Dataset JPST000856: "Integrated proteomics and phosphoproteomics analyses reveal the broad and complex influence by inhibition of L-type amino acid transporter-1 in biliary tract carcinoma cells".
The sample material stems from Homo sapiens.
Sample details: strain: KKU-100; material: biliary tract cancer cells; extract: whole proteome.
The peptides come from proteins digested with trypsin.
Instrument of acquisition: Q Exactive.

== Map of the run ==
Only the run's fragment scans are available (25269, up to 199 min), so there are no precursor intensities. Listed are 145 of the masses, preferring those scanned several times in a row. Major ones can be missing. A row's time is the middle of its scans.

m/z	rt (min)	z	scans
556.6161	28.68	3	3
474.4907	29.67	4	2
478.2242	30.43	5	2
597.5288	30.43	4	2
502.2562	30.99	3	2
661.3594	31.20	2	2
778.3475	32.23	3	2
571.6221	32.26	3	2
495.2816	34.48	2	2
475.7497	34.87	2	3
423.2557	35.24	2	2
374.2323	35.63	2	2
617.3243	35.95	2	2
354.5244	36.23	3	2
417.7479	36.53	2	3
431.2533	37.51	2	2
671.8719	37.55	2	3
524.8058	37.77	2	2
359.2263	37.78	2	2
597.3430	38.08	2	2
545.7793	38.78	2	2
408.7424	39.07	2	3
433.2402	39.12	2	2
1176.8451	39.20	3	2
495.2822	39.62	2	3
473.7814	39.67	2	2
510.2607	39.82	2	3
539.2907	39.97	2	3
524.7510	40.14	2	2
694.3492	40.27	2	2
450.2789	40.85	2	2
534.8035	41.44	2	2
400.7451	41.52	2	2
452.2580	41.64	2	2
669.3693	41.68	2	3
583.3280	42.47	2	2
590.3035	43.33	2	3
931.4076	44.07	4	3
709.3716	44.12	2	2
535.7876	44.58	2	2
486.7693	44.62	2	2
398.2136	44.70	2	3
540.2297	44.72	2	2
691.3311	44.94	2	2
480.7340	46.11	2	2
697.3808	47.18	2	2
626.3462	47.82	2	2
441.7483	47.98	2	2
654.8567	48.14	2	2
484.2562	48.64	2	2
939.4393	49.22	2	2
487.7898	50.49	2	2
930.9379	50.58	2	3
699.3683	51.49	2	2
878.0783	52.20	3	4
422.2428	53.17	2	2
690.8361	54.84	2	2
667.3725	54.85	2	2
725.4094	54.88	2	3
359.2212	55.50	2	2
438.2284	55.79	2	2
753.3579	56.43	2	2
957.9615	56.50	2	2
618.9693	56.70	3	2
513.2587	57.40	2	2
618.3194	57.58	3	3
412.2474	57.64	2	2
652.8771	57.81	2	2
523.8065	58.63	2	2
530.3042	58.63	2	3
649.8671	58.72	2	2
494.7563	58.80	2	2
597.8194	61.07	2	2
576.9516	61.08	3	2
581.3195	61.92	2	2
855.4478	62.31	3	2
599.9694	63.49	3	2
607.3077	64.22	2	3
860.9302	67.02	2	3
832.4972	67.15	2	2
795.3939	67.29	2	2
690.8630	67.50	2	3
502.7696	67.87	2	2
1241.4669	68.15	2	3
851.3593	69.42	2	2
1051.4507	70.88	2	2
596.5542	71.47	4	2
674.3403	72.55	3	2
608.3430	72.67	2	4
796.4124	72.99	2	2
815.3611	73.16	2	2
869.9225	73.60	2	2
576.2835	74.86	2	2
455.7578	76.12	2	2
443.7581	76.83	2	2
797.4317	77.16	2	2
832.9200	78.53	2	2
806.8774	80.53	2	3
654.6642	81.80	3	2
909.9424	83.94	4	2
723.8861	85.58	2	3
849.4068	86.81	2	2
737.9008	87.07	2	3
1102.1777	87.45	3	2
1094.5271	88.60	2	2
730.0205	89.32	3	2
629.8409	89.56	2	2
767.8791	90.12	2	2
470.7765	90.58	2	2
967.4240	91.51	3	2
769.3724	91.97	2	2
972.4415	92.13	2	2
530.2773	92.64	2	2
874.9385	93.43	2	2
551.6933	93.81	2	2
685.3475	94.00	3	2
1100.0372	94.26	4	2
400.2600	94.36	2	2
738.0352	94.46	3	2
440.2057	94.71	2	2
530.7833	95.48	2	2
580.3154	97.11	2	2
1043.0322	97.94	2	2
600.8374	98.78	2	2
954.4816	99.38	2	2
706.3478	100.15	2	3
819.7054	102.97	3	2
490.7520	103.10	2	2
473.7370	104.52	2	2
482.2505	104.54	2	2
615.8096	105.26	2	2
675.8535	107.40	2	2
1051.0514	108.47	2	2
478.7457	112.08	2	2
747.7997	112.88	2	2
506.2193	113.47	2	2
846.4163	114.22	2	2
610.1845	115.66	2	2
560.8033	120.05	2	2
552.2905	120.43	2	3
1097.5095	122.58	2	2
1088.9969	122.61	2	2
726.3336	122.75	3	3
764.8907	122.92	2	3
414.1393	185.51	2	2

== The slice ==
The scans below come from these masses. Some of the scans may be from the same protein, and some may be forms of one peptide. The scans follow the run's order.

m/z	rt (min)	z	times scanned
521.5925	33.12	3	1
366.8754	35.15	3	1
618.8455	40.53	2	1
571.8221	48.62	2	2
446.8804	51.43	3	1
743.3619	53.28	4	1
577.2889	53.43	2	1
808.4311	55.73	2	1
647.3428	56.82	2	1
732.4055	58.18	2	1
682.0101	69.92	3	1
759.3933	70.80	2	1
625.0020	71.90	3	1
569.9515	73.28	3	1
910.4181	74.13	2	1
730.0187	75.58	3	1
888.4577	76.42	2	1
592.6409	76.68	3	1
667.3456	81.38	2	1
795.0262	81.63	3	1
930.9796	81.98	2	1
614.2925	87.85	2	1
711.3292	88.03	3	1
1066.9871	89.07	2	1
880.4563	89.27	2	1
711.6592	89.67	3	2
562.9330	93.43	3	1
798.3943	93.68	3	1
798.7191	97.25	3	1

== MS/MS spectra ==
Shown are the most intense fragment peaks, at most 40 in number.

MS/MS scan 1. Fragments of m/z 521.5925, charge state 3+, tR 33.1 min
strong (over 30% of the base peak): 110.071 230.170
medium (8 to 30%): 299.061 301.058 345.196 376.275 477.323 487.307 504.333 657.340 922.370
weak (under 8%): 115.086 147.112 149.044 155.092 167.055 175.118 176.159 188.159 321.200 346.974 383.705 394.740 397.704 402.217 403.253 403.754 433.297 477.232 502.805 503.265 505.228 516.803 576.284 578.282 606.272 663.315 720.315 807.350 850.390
Ranking:
* [+229.1629]-DC[+57.0215]TNSDHQK[+229.1629] | confident, 99%
Matched peaks:
110.071 Imm-H
230.170 tag ion
376.275 y1
504.333 y2
922.370 b6
487.307 y2-NH3
345.196 b1
505.228 b2
720.315 b4
606.272 b3
807.350 b5
321.200 y3²⁺
477.232 a2
578.282 a3

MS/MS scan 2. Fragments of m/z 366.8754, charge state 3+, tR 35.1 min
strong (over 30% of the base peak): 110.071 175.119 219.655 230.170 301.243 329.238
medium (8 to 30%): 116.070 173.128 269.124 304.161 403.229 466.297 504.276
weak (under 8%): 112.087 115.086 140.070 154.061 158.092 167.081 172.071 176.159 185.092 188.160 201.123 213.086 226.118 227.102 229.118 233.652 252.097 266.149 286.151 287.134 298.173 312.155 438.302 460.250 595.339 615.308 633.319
Ranking:
* [+229.1629]-VHETVER | confident, 99%
Matched peaks:
110.071 Imm-H
230.170 tag ion
329.238 b1
301.243 a1
175.119 y1
466.297 b2
504.276 y4
403.229 y3
173.128 internal TV-CO
304.161 y2
287.134 y2-NH3
233.652 b2²⁺
158.092 y1-NH3
633.319 y5
201.123 internal TV
438.302 a2
615.308 y5-H2O
112.087 Imm-R-NH3
229.118 internal VE
298.173 b3²⁺
286.151 y2-H2O
595.339 b3

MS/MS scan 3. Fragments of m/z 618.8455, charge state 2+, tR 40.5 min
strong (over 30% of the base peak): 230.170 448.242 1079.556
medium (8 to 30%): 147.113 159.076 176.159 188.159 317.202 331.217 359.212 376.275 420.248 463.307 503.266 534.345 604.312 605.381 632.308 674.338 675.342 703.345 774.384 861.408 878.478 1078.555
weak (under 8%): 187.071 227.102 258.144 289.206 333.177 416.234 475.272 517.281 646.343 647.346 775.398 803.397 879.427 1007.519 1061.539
Ranking:
* [+229.1629]-EGSEAASK[+229.1629] | confident, 99%
Matched peaks:
230.170 tag ion
632.308 b4
703.345 b5
376.275 y1
359.212 b1
463.307 y2
774.384 b6
331.217 a1
605.381 y4
878.478 y7
534.345 y3
604.312 a4
503.266 b3
861.408 b7
416.234 b2
475.272 a3

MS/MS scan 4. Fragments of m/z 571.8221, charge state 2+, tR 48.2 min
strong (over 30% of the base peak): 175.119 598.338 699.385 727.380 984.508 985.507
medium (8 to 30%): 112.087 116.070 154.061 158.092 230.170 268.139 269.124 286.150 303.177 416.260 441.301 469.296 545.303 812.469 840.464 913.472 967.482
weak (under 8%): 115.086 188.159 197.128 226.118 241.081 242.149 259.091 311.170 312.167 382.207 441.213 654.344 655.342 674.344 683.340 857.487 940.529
Ranking:
* QARLEELQR | fairly confident, 90%
Matched peaks:
727.380 b6
175.119 y1
416.260 y3
840.464 b7
545.303 y4
158.092 y1-NH3
286.150 y2-NH3
112.087 Imm-R-NH3
303.177 y2
242.149 internal LQ
241.081 internal EE-H2O
674.344 y5
259.091 internal EE

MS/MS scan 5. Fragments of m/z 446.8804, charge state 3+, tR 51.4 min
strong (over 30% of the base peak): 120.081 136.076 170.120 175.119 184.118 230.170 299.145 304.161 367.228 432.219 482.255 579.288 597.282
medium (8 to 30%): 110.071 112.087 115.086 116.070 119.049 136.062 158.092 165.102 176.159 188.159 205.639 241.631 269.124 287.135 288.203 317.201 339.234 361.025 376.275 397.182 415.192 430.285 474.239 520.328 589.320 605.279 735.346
Ranking:
* [+229.1629]-HDDYFQER | confident, 99%
Matched peaks:
120.081 Imm-F
136.076 Imm-Y
175.119 y1
597.282 b3
230.170 tag ion
367.228 b1
184.118 b1²⁺
299.145 b3²⁺
579.288 y4
304.161 y2
432.219 y3
482.255 b2
158.092 y1-NH3
415.192 y3-NH3
110.071 Imm-H
241.631 b2²⁺
339.234 a1
112.087 Imm-R-NH3
287.135 y2-NH3

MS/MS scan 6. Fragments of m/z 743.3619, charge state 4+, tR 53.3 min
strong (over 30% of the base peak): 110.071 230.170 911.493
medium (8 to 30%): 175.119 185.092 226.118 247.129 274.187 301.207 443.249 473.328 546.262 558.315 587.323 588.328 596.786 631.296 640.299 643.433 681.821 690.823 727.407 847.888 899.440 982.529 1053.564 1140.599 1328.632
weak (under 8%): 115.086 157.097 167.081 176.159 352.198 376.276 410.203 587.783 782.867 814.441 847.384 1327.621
Ranking:
* [+229.1629]-SRDESASETSTPSEHSAAPSPQVEVR | confident, 99%
Matched peaks:
110.071 Imm-H
911.493 y8
230.170 tag ion
175.119 y1
274.187 y2
546.262 b8²⁺
681.821 b11-H2O²⁺
1140.599 y11
727.407 y6
588.328 b3
226.118 internal PQ
982.529 y9
596.786 b9²⁺
1053.564 y10
690.823 b11²⁺
185.092 internal PS
847.888 b14²⁺ isotope
631.296 b10-H2O²⁺
640.299 b10²⁺
157.097 internal PS-CO
1327.621 y25²⁺
847.384 b14²⁺
167.081 internal PS-H2O
814.441 y7
587.783 b9-H2O²⁺
782.867 b13²⁺
410.203 internal PSPQ

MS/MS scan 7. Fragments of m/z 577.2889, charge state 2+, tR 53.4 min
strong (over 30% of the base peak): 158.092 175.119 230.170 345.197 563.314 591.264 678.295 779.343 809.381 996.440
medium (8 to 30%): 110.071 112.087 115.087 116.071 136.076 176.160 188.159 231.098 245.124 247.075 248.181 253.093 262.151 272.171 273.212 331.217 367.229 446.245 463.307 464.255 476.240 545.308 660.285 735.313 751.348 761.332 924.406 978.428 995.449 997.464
Ranking:
* [+229.1629]-DMDSTLSR | confident, 99%
Matched peaks:
230.170 tag ion
175.119 y1
591.264 b3
563.314 y5
345.197 b1
779.343 b5
158.092 y1-NH3
809.381 y7
678.295 b4
761.332 b5-H2O
245.124 y2-NH3
751.348 a5
476.240 b2
660.285 b4-H2O
112.087 Imm-R-NH3
247.075 internal MD
545.308 y5-H2O
262.151 y2

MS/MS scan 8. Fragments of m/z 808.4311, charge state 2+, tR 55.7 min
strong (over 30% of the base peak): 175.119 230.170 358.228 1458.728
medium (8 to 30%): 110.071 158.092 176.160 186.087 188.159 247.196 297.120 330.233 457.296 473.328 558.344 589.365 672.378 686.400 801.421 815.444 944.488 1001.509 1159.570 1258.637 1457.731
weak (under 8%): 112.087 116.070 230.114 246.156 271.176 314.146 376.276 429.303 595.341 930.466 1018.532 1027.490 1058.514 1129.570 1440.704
Ranking:
* [+229.1629]-QVTQEEGQQLAR | confident, 99%
Matched peaks:
230.170 tag ion
358.228 b1
175.119 y1
330.233 a1
457.296 b2
672.378 y6
1159.570 y10
1258.637 y11
815.444 b5
801.421 y7
944.488 b6
686.400 b4
158.092 y1-NH3
558.344 b3
1001.509 b7
186.087 internal GQ
930.466 y8
1058.514 y9
429.303 a2
1129.570 b8
246.156 y2
112.087 Imm-R-NH3
314.146 internal GQQ
230.114 internal TQ

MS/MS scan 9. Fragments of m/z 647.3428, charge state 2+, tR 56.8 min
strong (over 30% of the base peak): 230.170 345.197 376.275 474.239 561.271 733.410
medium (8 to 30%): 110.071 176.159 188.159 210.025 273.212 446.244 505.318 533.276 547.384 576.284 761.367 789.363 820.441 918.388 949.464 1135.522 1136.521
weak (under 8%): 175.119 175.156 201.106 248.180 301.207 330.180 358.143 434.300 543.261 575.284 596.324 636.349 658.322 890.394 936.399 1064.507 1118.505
Ranking:
* [+229.1629]-DESPMEK[+229.1629] | confident, 99%
Matched peaks:
230.170 tag ion
345.197 b1
376.275 y1
474.239 b2
733.410 y4
561.271 b3
446.244 a2
533.276 a3
505.318 y2
820.441 y5
789.363 b5
761.367 a5
658.322 b4
358.143 internal PME
543.261 b3-H2O

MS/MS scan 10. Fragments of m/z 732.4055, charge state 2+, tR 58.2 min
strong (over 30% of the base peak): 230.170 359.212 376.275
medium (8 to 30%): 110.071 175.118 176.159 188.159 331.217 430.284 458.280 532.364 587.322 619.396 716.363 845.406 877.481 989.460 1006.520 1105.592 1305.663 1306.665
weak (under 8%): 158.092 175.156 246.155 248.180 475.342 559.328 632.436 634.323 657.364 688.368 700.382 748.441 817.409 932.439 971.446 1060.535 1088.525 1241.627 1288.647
Ranking:
* [+229.1629]-EVEEESGVK[+229.1629] | confident, 99%
Matched peaks:
230.170 tag ion
359.212 b1
376.275 y1
331.217 a1
587.322 b3
619.396 y4
458.280 b2
716.363 b4
532.364 y3
845.406 b5
989.460 b7
430.284 a2
1006.520 y7
877.481 y6
1105.592 y8
688.368 a4
932.439 b6
748.441 y5
559.328 a3
1088.525 b8
817.409 a5
475.342 y2
971.446 b7-H2O
1060.535 a8

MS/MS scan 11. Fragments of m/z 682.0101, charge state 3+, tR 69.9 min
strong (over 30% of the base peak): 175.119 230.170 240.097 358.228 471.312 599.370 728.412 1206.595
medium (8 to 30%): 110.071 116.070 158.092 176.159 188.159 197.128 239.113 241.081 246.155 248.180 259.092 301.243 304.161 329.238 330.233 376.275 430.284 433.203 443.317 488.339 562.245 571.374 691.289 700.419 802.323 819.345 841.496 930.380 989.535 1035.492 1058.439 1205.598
Ranking:
* [+229.1629]-QLQELQQQQEEEER | confident, 99%
Matched peaks:
230.170 tag ion
728.412 b4
358.228 b1
599.370 b3
175.119 y1
471.312 b2
304.161 y2
158.092 y1-NH3
241.081 internal EE-H2O
700.419 a4
330.233 a1
841.496 b5
819.345 y6
562.245 y4
433.203 y3
571.374 a3
930.380 y7-NH3
691.289 y5
802.323 y6-NH3
1058.439 y8-NH3
443.317 a2
259.092 internal EE

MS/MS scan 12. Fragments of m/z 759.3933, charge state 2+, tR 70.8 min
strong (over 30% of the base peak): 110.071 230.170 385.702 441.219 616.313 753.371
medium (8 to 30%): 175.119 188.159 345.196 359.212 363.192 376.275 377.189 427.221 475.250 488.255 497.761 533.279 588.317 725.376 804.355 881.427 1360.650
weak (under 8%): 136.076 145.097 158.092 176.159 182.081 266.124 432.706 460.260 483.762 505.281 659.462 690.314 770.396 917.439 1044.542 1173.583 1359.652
Ranking:
* [+229.1629]-DESENLLNQAR | fairly confident, 90%
Matched peaks:
230.170 tag ion
488.255 y4
175.119 y1
804.355 b5
345.196 b1
533.279 a3
917.439 b6
690.314 b4
1173.583 y10
158.092 y1-NH3
1044.542 y9

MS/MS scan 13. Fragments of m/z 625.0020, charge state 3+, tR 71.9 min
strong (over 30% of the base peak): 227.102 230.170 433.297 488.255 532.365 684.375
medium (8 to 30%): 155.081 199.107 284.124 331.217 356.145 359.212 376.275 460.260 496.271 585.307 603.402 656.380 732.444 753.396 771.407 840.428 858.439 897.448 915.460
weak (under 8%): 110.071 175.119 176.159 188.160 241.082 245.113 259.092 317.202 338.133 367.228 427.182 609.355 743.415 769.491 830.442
Ranking:
* [+229.1629]-EEPVSSGPEEAVGK[+229.1629] | confident, 99%
Matched peaks:
433.297 y2
488.255 b2
532.365 y3
230.170 tag ion
684.375 b4
227.102 internal EP
585.307 b3
915.460 b7
656.380 a4
603.402 y4
359.212 b1
376.275 y1
771.407 b5
199.107 internal EP-CO
356.145 internal PEE
155.081 internal GP
460.260 a2
753.396 b5-H2O
858.439 b6
897.448 b7-H2O
840.428 b6-H2O
331.217 a1
732.444 y5
284.124 internal GPE
743.415 a5
830.442 a6
259.092 internal EE
241.082 internal EE-H2O
427.182 internal PEEA
338.133 internal PEE-H2O

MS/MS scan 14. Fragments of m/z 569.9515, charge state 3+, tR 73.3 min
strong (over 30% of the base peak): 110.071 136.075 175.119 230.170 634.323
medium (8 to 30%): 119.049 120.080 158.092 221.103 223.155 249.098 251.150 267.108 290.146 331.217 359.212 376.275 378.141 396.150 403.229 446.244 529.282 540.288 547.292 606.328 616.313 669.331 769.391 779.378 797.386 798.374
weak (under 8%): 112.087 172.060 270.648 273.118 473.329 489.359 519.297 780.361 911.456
Ranking:
* [+229.1629]-ESTSYIEEHIDR | confident, 99%
Matched peaks:
136.075 Imm-Y
110.071 Imm-H
634.323 b4
175.119 y1
230.170 tag ion
547.292 b3
616.313 b4-H2O
798.374 y6
797.386 b5
769.391 a5
606.328 a4
540.288 y4
359.212 b1
403.229 y3
446.244 b2
669.331 y5
779.378 b5-H2O
396.150 internal EEH
223.155 internal HI-CO
290.146 y2
378.141 internal EEH-H2O
249.098 internal EH-H2O
158.092 y1-NH3
251.150 internal HI
267.108 internal EH
529.282 b3-H2O
331.217 a1
911.456 y7
780.361 y6-H2O
273.118 y2-NH3
112.087 Imm-R-NH3
519.297 a3
270.648 y4²⁺

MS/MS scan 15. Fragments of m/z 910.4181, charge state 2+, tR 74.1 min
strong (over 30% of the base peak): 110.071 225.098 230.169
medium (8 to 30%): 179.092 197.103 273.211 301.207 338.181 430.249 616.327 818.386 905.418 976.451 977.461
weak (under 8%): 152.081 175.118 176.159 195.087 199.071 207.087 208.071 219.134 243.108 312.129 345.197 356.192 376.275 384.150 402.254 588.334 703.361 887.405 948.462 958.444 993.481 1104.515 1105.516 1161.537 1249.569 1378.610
Ranking:
* [+229.1629]-AEWSDSAQGSESHSL | confident, 99%
Matched peaks:
110.071 Imm-H
230.169 tag ion
225.098 internal SH
818.386 b5
430.249 b2
905.418 b6
616.327 b3
301.207 b1
273.211 a1
338.181 y3-H2O
976.451 b7
197.103 internal SH-CO
402.254 a2
887.405 b6-H2O
703.361 b4
356.192 y3
948.462 a7
588.334 a3
1104.515 b8
1161.537 b9
312.129 internal SHS
958.444 b7-H2O
219.134 y2
207.087 internal SH-H2O

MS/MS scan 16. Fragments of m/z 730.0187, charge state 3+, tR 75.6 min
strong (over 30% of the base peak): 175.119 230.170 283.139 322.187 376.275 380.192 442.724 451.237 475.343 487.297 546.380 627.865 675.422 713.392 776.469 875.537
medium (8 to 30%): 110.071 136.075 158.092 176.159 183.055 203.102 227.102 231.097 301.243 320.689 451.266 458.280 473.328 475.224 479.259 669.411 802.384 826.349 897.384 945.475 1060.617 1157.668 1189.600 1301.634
Ranking:
* [+229.1629]-RRDEDMLYS[+79.9663]PELAQR | fairly confident, 90%
Matched peaks:
175.119 y1
230.170 tag ion
713.392 y6
451.237 b5²⁺
442.724 b5-NH3²⁺
487.297 y4
136.075 Imm-Y
1189.600 y10-H3PO4
945.475 y8-H3PO4
802.384 b11-H3PO4²⁺
320.689 b3-NH3²⁺
158.092 y1-NH3

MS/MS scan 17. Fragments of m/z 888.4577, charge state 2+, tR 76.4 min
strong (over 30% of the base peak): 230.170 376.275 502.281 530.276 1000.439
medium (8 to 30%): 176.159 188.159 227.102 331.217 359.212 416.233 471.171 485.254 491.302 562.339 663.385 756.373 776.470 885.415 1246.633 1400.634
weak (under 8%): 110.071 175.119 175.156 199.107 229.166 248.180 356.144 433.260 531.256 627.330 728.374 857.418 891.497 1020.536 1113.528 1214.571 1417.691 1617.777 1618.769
Ranking:
* [+229.1629]-EGNPEEDLTADK[+229.1629] | confident, 99%
Matched peaks:
230.170 tag ion
376.275 y1
530.276 b3
1000.439 b7
502.281 a3
359.212 b1
331.217 a1
416.233 b2
776.470 y5
663.385 y4
491.302 y2
1246.633 y9
756.373 b5
471.171 internal PEED
562.339 y3
885.415 b6
1400.634 b11
227.102 internal PE
728.374 a5
891.497 y6
1020.536 y7
356.144 internal PEE
1113.528 b8
627.330 b4
857.418 a6
199.107 internal PE-CO
1417.691 y11
1214.571 b9

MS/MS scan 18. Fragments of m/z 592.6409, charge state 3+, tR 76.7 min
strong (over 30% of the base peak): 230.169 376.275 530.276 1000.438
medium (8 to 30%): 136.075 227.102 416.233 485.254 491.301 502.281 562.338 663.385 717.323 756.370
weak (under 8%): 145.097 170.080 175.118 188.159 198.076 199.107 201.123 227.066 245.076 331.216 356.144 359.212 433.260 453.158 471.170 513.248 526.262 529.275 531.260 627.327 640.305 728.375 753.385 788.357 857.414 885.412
Same neutral mass as scan 17, in a different charge state and at about the same time. Recurring here: that scan's b4, b5, b6, b7, y1, y2, y3 and y4.
Ranking:
* [+229.1629]-EGNPEEDLTADK[+229.1629] | confident, 99%
Matched peaks:
530.276 b3
376.275 y1
230.169 tag ion
1000.438 b7
562.338 y3
491.301 y2
663.385 y4
502.281 a3
756.370 b5
227.102 internal PE
416.233 b2
199.107 internal PE-CO
359.212 b1
728.375 a5
471.170 internal PEED
885.412 b6
356.144 internal PEE
513.248 b3-NH3
245.076 internal ED
227.066 internal ED-H2O
331.216 a1
627.327 b4
857.414 a6

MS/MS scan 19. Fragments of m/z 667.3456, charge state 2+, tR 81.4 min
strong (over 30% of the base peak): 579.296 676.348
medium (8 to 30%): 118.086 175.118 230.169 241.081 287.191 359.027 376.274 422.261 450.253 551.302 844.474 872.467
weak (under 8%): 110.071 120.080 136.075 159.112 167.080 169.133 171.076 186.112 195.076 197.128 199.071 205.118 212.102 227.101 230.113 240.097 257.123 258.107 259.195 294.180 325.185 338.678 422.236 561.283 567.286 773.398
Ranking:
* [+229.1629]-GYEPPVQESV | confident, 99%
Matched peaks:
579.296 b3
676.348 b4
450.253 b2
230.169 tag ion
551.302 a3
844.474 a6
422.261 a2
287.191 b1
872.467 b6
118.086 y1
136.075 Imm-Y
205.118 y2
240.097 internal QE-H2O
169.133 internal PV-CO
258.107 internal QE
422.236 internal PPVQ
773.398 b5
325.185 internal PVQ
561.283 y5
197.128 internal PV
259.195 a1
230.113 internal QE-CO
294.180 internal PPV
227.101 internal EP

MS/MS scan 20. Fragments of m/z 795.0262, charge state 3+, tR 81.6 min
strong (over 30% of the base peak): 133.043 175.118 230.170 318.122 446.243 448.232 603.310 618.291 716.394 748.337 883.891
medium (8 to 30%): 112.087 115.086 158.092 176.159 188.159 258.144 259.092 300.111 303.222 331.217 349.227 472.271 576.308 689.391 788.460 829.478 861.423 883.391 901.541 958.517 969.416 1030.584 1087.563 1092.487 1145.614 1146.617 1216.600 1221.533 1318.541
Ranking:
* [+229.1629]-TN[+0.9840]GDC[+57.0215]RVEEC[+57.0215]ALGQDLC[+57.0215]R | confident, 99%
Matched peaks:
446.243 b2
448.232 y3
175.118 y1
230.170 tag ion
618.291 b4
318.122 y2-NH3
883.891 y14²⁺ isotope
748.337 y6
133.043 Imm-C(cam)
331.217 b1
158.092 y1-NH3
883.391 y14²⁺
861.423 y7
1221.533 y10
1092.487 y9
112.087 Imm-R-NH3
303.222 a1
969.416 y16²⁺
259.092 internal EE

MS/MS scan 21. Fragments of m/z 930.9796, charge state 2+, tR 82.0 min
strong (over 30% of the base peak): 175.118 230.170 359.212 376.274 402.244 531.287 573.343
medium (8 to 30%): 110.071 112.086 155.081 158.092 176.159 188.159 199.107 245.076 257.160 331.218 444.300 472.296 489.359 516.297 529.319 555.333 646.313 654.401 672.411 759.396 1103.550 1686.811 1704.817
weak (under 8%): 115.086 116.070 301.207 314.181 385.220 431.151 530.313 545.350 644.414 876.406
Ranking:
* [+229.1629]-ELTVSNNDIN[+0.9840]EAGVR | confident, 99%
Matched peaks:
230.170 tag ion
359.212 b1
531.287 y5
175.118 y1
573.343 b3
402.244 y4
331.218 a1
472.296 b2
759.396 y7
158.092 y1-NH3
672.411 b4
646.313 y6
654.401 b4-H2O
555.333 b3-H2O
245.076 internal N[+0.9840]E
444.300 a2
112.086 Imm-R-NH3
257.160 y2-NH3
385.220 y4-NH3
431.151 internal SNND
545.350 a3
314.181 y3-NH3
644.414 a4

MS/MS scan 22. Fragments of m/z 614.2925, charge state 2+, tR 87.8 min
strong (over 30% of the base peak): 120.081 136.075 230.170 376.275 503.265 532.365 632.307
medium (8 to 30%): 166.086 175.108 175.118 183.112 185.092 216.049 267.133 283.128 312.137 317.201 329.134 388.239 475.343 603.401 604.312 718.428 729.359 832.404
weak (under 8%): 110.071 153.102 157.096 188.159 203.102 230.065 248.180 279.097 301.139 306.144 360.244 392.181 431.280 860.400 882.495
Ranking:
* [+229.1629]-SADEPMTTF | confident, 99%
Matched peaks:
632.307 b4
503.265 b3
230.170 tag ion
120.081 Imm-F
166.086 y1
604.312 a4
729.359 b5
317.201 b1
185.092 internal TT-H2O
832.404 a6
175.108 internal TT-CO
267.133 y2
388.239 b2
860.400 b6
360.244 a2
203.102 internal TT

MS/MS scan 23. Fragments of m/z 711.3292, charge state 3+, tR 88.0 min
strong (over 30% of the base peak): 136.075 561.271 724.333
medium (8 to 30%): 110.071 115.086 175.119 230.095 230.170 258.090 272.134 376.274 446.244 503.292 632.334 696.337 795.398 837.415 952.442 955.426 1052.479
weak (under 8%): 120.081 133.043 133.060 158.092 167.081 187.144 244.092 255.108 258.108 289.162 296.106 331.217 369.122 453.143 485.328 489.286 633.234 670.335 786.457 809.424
Ranking:
* [+229.1629]-TDDYLDQPC[+57.0215]YETINR | confident, 99%
Matched peaks:
561.271 b3
724.333 b4
136.075 Imm-Y
230.170 tag ion
175.119 y1
952.442 b6
1052.479 y8
446.244 b2
258.090 internal PC[+57.0215]
503.292 y4
795.398 y6
632.334 y5
955.426 y7
696.337 a4
272.134 y2-NH3
230.095 internal PC[+57.0215]-CO
837.415 b5
133.043 Imm-C(cam)
244.092 internal DQ
158.092 y1-NH3
331.217 b1
809.424 a5
289.162 y2
453.143 internal C[+57.0215]YE

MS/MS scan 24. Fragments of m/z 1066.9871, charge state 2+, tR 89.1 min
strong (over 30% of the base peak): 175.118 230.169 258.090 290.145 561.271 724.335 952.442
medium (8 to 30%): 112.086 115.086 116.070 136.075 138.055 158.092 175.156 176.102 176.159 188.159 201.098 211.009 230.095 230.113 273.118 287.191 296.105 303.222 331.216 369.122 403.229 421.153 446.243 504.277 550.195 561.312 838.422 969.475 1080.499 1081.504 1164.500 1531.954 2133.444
Compared with scan 23, this peptide measures about 0.99 Da heavier. The peaks in common include that scan's b1, b2, b3, b4, b6 and y1. Shifted by that mass: that scan's y4 to 504.277.
Ranking:
* [+229.1629]-TDDYLDQPC[+57.0215]YETIN[+0.9840]R | confident, 99%
Matched peaks:
175.118 y1
561.271 b3
290.145 y2
230.169 tag ion
952.442 b6
724.335 b4
258.090 internal PC[+57.0215]
136.075 Imm-Y
446.243 b2
273.118 y2-NH3
1081.504 b7 isotope
1080.499 b7
158.092 y1-NH3
1164.500 y9-NH3
331.216 b1
230.095 internal PC[+57.0215]-CO
112.086 Imm-R-NH3
303.222 a1
550.195 internal PC[+57.0215]YE
421.153 internal PC[+57.0215]Y
403.229 y3
504.277 y4

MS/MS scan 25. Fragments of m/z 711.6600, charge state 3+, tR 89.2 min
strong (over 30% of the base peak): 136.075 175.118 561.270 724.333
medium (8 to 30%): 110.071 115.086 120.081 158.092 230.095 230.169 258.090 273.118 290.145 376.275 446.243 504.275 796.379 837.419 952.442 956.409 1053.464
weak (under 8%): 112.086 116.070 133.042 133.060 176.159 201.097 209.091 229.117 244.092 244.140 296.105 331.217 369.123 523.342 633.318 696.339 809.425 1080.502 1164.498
The same neutral mass as scan 24, at another charge and at about the same time. Shared peaks include that scan's b2, b3, b4, b6, b7, y1, y2 and y4.
Ranking:
* [+229.1629]-TDDYLDQPC[+57.0215]YETIN[+0.9840]R | confident, 99%
Matched peaks:
561.270 b3
724.333 b4
175.118 y1
136.075 Imm-Y
290.145 y2
230.169 tag ion
258.090 internal PC[+57.0215]
952.442 b6
796.379 y6
158.092 y1-NH3
230.095 internal PC[+57.0215]-CO
1053.464 y8
837.419 b5
504.275 y4
273.118 y2-NH3
446.243 b2
956.409 y7
696.339 a4
633.318 y5
809.425 a5
331.217 b1
133.042 Imm-C(cam)
1080.502 b7
229.117 internal LD
112.086 Imm-R-NH3
1164.498 y9-NH3
244.092 internal DQ

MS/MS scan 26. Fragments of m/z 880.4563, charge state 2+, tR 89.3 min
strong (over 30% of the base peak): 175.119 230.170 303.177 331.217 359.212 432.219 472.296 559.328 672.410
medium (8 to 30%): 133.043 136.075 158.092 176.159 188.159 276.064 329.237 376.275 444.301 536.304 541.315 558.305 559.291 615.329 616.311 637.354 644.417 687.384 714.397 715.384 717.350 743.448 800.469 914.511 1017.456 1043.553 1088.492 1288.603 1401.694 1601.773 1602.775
Ranking:
* [+229.1629]-ELSLAGNELGDEGAR | confident, 99%
Matched peaks:
432.219 y4
230.170 tag ion
359.212 b1
559.328 b3
175.119 y1
331.217 a1
303.177 y3
672.410 b4
472.296 b2
743.448 b5
158.092 y1-NH3
717.350 y7
1088.492 y11
444.301 a2
1017.456 y10
1401.694 y14
1288.603 y13
1043.553 b8
800.469 b6
914.511 b7
644.417 a4
541.315 b3-H2O

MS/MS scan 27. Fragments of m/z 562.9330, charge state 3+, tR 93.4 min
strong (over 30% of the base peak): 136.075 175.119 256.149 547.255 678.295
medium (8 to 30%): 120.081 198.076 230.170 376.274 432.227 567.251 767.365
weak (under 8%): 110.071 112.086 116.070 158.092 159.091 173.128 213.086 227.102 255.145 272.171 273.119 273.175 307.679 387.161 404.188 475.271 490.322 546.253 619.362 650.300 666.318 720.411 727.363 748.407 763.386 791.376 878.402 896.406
Ranking:
* [+229.1629]-SDDMIETVYNDR | confident, 99%
Matched peaks:
547.255 b3
678.295 b4
175.119 y1
136.075 Imm-Y
567.251 y4
230.170 tag ion
432.227 b2
767.365 y6
791.376 b5
650.300 a4
896.406 y7
158.092 y1-NH3
666.318 y5
273.119 y2-NH3
404.188 y3
387.161 y3-NH3
112.086 Imm-R-NH3
763.386 a5
878.402 y7-H2O

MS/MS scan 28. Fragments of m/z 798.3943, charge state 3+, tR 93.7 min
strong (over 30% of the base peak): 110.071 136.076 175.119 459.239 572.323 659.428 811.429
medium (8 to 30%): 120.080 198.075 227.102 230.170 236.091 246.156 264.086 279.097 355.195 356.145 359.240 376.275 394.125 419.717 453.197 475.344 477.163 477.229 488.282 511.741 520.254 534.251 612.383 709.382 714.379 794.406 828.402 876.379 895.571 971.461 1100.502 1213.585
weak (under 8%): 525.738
Ranking:
* [+229.1629]-NDIHEDNLLEC[+57.0215]PPEELAR | confident, 99%
Matched peaks:
459.239 b2
110.071 Imm-H
572.323 b3
175.119 y1
811.429 y7
230.170 tag ion
477.229 b6²⁺
714.379 y6
355.195 b4²⁺
534.251 b7²⁺
709.382 b4
1100.502 y9
971.461 y8
1213.585 y10
246.156 y2
453.197 internal PPEE
488.282 y4
359.240 y3
794.406 y7-NH3
356.145 internal PEE
227.102 internal PE
419.717 b5²⁺
525.738 b7-NH3²⁺

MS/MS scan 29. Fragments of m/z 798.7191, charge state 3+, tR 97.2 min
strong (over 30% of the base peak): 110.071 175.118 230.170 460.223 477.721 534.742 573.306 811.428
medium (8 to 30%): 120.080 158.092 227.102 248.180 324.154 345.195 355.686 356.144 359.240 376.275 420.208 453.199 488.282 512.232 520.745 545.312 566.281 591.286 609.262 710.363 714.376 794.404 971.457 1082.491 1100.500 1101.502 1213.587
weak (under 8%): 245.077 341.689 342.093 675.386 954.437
Against scan 28, this peptide measures about 0.97 Da heavier. Recurring here: that scan's y1, y3, y4, y6, y7, y8, y9 and y10. Shifted by that mass, divided by the ion's charge: scan 28's b2 to 460.223, b3 to 573.306, b4 to 710.363, b4²⁺ to 355.686, b5²⁺ to 420.208.
Ranking:
* [+229.1629]-N[+0.9840]DIHEDNLLEC[+57.0215]PPEELAR | confident, 99%
Matched peaks:
460.223 b2
110.071 Imm-H
573.306 b3
811.428 y7
175.118 y1
534.742 b7²⁺
477.721 b6²⁺
230.170 tag ion
971.457 y8
714.376 y6
355.686 b4²⁺
345.195 b1
710.363 b4
545.312 a3
324.154 internal PPE
1101.502 b17-H2O²⁺
488.282 y4
453.199 internal PPEE
1100.500 y9
356.144 internal PEE
591.286 b8²⁺
1213.587 y10
794.404 y7-NH3
359.240 y3
420.208 b5²⁺
227.102 internal PE
566.281 internal PPEEL
158.092 y1-NH3
1082.491 y9-H2O
954.437 b6
245.077 internal ED

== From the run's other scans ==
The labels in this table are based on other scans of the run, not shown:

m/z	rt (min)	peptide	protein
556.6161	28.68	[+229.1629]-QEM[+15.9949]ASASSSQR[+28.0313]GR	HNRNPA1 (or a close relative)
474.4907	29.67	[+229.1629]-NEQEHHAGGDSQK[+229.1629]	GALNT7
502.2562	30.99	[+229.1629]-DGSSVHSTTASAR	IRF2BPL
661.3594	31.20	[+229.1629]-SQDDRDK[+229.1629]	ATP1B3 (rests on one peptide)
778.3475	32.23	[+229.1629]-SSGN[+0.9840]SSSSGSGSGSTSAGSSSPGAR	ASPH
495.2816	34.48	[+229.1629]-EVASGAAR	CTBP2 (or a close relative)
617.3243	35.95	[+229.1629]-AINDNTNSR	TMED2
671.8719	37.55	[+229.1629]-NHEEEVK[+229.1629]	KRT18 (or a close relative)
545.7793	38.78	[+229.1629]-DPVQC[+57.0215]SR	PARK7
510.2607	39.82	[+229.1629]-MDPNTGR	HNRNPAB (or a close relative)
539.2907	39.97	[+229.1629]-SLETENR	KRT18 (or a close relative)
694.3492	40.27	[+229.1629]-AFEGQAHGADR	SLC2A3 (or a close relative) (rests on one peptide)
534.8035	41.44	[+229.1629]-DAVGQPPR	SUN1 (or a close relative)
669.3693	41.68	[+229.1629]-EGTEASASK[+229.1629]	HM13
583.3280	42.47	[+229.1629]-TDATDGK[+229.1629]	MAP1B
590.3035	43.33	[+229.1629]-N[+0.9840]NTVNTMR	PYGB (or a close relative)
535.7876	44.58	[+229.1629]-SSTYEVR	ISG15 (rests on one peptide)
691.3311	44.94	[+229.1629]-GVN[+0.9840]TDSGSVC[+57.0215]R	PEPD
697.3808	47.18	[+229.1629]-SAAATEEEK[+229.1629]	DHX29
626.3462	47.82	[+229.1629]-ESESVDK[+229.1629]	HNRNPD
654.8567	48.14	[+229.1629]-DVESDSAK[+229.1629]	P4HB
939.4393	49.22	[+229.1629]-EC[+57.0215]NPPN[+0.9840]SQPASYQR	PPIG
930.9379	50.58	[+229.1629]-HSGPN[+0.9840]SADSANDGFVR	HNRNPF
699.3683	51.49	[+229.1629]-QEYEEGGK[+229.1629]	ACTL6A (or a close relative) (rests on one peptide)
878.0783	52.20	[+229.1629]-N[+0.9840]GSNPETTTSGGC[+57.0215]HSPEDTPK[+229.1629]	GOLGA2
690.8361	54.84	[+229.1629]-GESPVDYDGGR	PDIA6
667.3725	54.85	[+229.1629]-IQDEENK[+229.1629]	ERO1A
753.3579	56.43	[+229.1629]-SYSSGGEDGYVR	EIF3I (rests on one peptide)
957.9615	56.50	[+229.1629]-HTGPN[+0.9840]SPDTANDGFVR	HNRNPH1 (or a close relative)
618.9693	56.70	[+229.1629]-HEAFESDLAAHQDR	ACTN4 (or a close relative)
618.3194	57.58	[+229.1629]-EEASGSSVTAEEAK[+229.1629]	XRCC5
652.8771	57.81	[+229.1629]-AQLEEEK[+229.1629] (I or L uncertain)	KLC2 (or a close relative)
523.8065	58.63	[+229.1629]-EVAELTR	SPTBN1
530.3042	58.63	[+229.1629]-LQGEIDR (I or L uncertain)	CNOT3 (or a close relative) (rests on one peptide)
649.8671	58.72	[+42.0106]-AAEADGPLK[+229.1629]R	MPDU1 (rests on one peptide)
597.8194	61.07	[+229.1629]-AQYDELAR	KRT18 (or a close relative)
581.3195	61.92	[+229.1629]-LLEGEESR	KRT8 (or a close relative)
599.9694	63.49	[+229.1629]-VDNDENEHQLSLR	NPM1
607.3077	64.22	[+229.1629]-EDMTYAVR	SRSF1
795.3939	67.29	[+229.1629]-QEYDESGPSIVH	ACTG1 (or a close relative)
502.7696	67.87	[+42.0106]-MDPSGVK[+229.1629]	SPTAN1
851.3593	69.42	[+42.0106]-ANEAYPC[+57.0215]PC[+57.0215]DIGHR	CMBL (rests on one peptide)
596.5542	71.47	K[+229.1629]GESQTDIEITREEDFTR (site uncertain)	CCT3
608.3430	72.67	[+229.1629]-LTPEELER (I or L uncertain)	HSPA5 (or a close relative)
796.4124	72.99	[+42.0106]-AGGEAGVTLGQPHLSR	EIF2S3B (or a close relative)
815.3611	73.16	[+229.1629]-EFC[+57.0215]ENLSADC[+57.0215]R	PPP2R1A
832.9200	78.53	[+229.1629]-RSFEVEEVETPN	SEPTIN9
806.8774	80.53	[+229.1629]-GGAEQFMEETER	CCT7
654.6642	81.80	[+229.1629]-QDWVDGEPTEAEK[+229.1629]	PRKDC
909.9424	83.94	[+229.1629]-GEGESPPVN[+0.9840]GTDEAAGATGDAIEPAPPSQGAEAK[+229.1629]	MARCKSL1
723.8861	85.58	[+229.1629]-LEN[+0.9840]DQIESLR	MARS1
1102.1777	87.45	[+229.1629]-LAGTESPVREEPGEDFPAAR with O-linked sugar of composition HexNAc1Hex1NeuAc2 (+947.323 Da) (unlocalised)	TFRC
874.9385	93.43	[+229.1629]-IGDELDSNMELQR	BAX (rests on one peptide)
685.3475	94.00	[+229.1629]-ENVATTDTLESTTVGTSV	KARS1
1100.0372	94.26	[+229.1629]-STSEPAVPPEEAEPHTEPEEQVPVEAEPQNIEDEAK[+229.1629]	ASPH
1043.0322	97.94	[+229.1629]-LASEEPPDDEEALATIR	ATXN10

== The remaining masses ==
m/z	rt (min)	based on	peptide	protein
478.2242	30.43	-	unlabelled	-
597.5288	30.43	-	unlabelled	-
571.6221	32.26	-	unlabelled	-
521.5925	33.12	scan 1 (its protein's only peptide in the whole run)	[+229.1629]-DC[+57.0215]TNSDHQK[+229.1629]	GALNT12 (rests on one peptide)
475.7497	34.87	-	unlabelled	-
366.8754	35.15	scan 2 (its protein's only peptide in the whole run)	[+229.1629]-VHETVER	INTS11 (rests on one peptide)
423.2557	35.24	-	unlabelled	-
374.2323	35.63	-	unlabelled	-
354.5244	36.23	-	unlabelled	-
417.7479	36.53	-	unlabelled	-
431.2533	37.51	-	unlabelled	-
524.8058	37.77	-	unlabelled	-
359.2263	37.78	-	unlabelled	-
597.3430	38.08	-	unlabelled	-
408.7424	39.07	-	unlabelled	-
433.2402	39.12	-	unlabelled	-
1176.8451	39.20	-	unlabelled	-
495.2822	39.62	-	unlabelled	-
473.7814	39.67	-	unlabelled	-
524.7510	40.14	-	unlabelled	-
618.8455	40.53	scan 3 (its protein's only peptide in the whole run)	[+229.1629]-EGSEAASK[+229.1629]	MYO1B (rests on one peptide)
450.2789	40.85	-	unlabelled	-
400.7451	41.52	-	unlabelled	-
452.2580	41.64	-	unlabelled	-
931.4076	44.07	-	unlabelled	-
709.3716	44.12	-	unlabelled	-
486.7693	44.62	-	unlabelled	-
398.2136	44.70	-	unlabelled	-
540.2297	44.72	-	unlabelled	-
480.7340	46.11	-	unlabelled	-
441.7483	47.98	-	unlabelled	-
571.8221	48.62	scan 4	QARLEELQR	VPS18
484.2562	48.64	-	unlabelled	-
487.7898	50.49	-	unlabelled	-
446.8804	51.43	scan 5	[+229.1629]-HDDYFQER	CPSF7
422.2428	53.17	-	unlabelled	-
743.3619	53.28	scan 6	[+229.1629]-SRDESASETSTPSEHSAAPSPQVEVR	MYO18A
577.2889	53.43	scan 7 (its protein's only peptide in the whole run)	[+229.1629]-DMDSTLSR	ECT2 (rests on one peptide)
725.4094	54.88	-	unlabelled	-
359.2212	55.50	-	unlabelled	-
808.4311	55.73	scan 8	[+229.1629]-QVTQEEGQQLAR	RRAS2
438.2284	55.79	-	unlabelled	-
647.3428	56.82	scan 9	[+229.1629]-DESPMEK[+229.1629]	GPAT3
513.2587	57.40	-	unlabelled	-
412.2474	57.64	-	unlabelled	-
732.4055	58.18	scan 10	[+229.1629]-EVEEESGVK[+229.1629]	NUDT12
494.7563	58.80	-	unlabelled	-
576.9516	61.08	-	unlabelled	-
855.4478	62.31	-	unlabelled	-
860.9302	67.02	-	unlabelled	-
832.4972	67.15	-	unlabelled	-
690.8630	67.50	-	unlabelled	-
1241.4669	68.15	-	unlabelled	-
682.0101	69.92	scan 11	[+229.1629]-QLQELQQQQEEEER	NOA1
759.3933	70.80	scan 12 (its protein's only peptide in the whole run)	[+229.1629]-DESENLLNQAR	LAMA4 (rests on one peptide)
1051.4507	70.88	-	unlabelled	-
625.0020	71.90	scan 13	[+229.1629]-EEPVSSGPEEAVGK[+229.1629]	NOP56
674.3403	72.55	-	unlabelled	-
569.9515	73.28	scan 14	[+229.1629]-ESTSYIEEHIDR	VPS33B
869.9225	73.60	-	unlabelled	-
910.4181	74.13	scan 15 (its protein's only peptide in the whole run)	[+229.1629]-AEWSDSAQGSESHSL	HLA-E (rests on one peptide)
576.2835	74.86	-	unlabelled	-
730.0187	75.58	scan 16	[+229.1629]-RRDEDMLYS[+79.9663]PELAQR	WBP11
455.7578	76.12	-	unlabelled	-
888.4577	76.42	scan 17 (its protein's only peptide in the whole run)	[+229.1629]-EGNPEEDLTADK[+229.1629]	CAPG (rests on one peptide)
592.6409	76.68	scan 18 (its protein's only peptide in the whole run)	[+229.1629]-EGNPEEDLTADK[+229.1629]	CAPG (rests on one peptide)
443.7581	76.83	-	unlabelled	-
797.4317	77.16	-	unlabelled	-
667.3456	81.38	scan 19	[+229.1629]-GYEPPVQESV	RPS3A
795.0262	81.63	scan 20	[+229.1629]-TN[+0.9840]GDC[+57.0215]RVEEC[+57.0215]ALGQDLC[+57.0215]R	PLAUR
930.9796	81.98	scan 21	[+229.1629]-ELTVSNNDIN[+0.9840]EAGVR	RNH1
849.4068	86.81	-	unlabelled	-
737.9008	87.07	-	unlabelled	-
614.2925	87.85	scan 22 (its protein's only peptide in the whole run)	[+229.1629]-SADEPMTTF	TCEA1 (or a close relative) (rests on one peptide)
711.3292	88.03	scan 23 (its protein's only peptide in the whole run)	[+229.1629]-TDDYLDQPC[+57.0215]YETINR	GDI2 (rests on one peptide)
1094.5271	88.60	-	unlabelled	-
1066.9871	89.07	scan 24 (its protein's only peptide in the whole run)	[+229.1629]-TDDYLDQPC[+57.0215]YETIN[+0.9840]R	GDI2 (rests on one peptide)
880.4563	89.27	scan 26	[+229.1629]-ELSLAGNELGDEGAR	RNH1
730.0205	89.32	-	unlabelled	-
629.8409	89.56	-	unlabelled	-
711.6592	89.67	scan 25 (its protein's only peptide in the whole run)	[+229.1629]-TDDYLDQPC[+57.0215]YETIN[+0.9840]R	GDI2 (rests on one peptide)
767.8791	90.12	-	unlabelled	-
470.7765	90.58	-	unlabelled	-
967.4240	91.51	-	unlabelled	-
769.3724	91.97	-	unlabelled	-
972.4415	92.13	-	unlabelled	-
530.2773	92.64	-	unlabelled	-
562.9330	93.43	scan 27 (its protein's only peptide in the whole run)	[+229.1629]-SDDMIETVYNDR	ARHGEF10 (rests on one peptide)
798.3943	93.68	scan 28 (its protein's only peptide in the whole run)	[+229.1629]-NDIHEDNLLEC[+57.0215]PPEELAR	HLTF (rests on one peptide)
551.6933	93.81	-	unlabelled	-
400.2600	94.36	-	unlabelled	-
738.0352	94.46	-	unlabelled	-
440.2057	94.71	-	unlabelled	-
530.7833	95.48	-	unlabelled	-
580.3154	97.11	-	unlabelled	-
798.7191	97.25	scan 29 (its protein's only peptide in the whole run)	[+229.1629]-N[+0.9840]DIHEDNLLEC[+57.0215]PPEELAR	HLTF (rests on one peptide)
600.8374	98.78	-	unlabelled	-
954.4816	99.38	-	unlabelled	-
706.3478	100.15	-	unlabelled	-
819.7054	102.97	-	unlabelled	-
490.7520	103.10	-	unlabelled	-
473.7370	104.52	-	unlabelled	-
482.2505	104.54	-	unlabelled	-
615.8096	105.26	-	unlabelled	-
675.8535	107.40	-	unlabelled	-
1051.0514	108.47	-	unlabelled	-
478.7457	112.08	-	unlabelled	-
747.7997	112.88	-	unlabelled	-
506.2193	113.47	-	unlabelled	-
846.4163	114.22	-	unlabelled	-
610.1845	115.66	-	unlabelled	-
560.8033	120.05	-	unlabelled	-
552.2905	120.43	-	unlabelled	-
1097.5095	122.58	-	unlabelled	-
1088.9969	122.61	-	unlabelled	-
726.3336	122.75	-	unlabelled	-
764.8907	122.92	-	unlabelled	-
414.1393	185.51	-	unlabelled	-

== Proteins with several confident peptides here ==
- Scans 21 and 26: 2 peptides of Ribonuclease inhibitor (RNH1, P13489). These scans cover residues 174-188 and 288-302 of its 461 residues.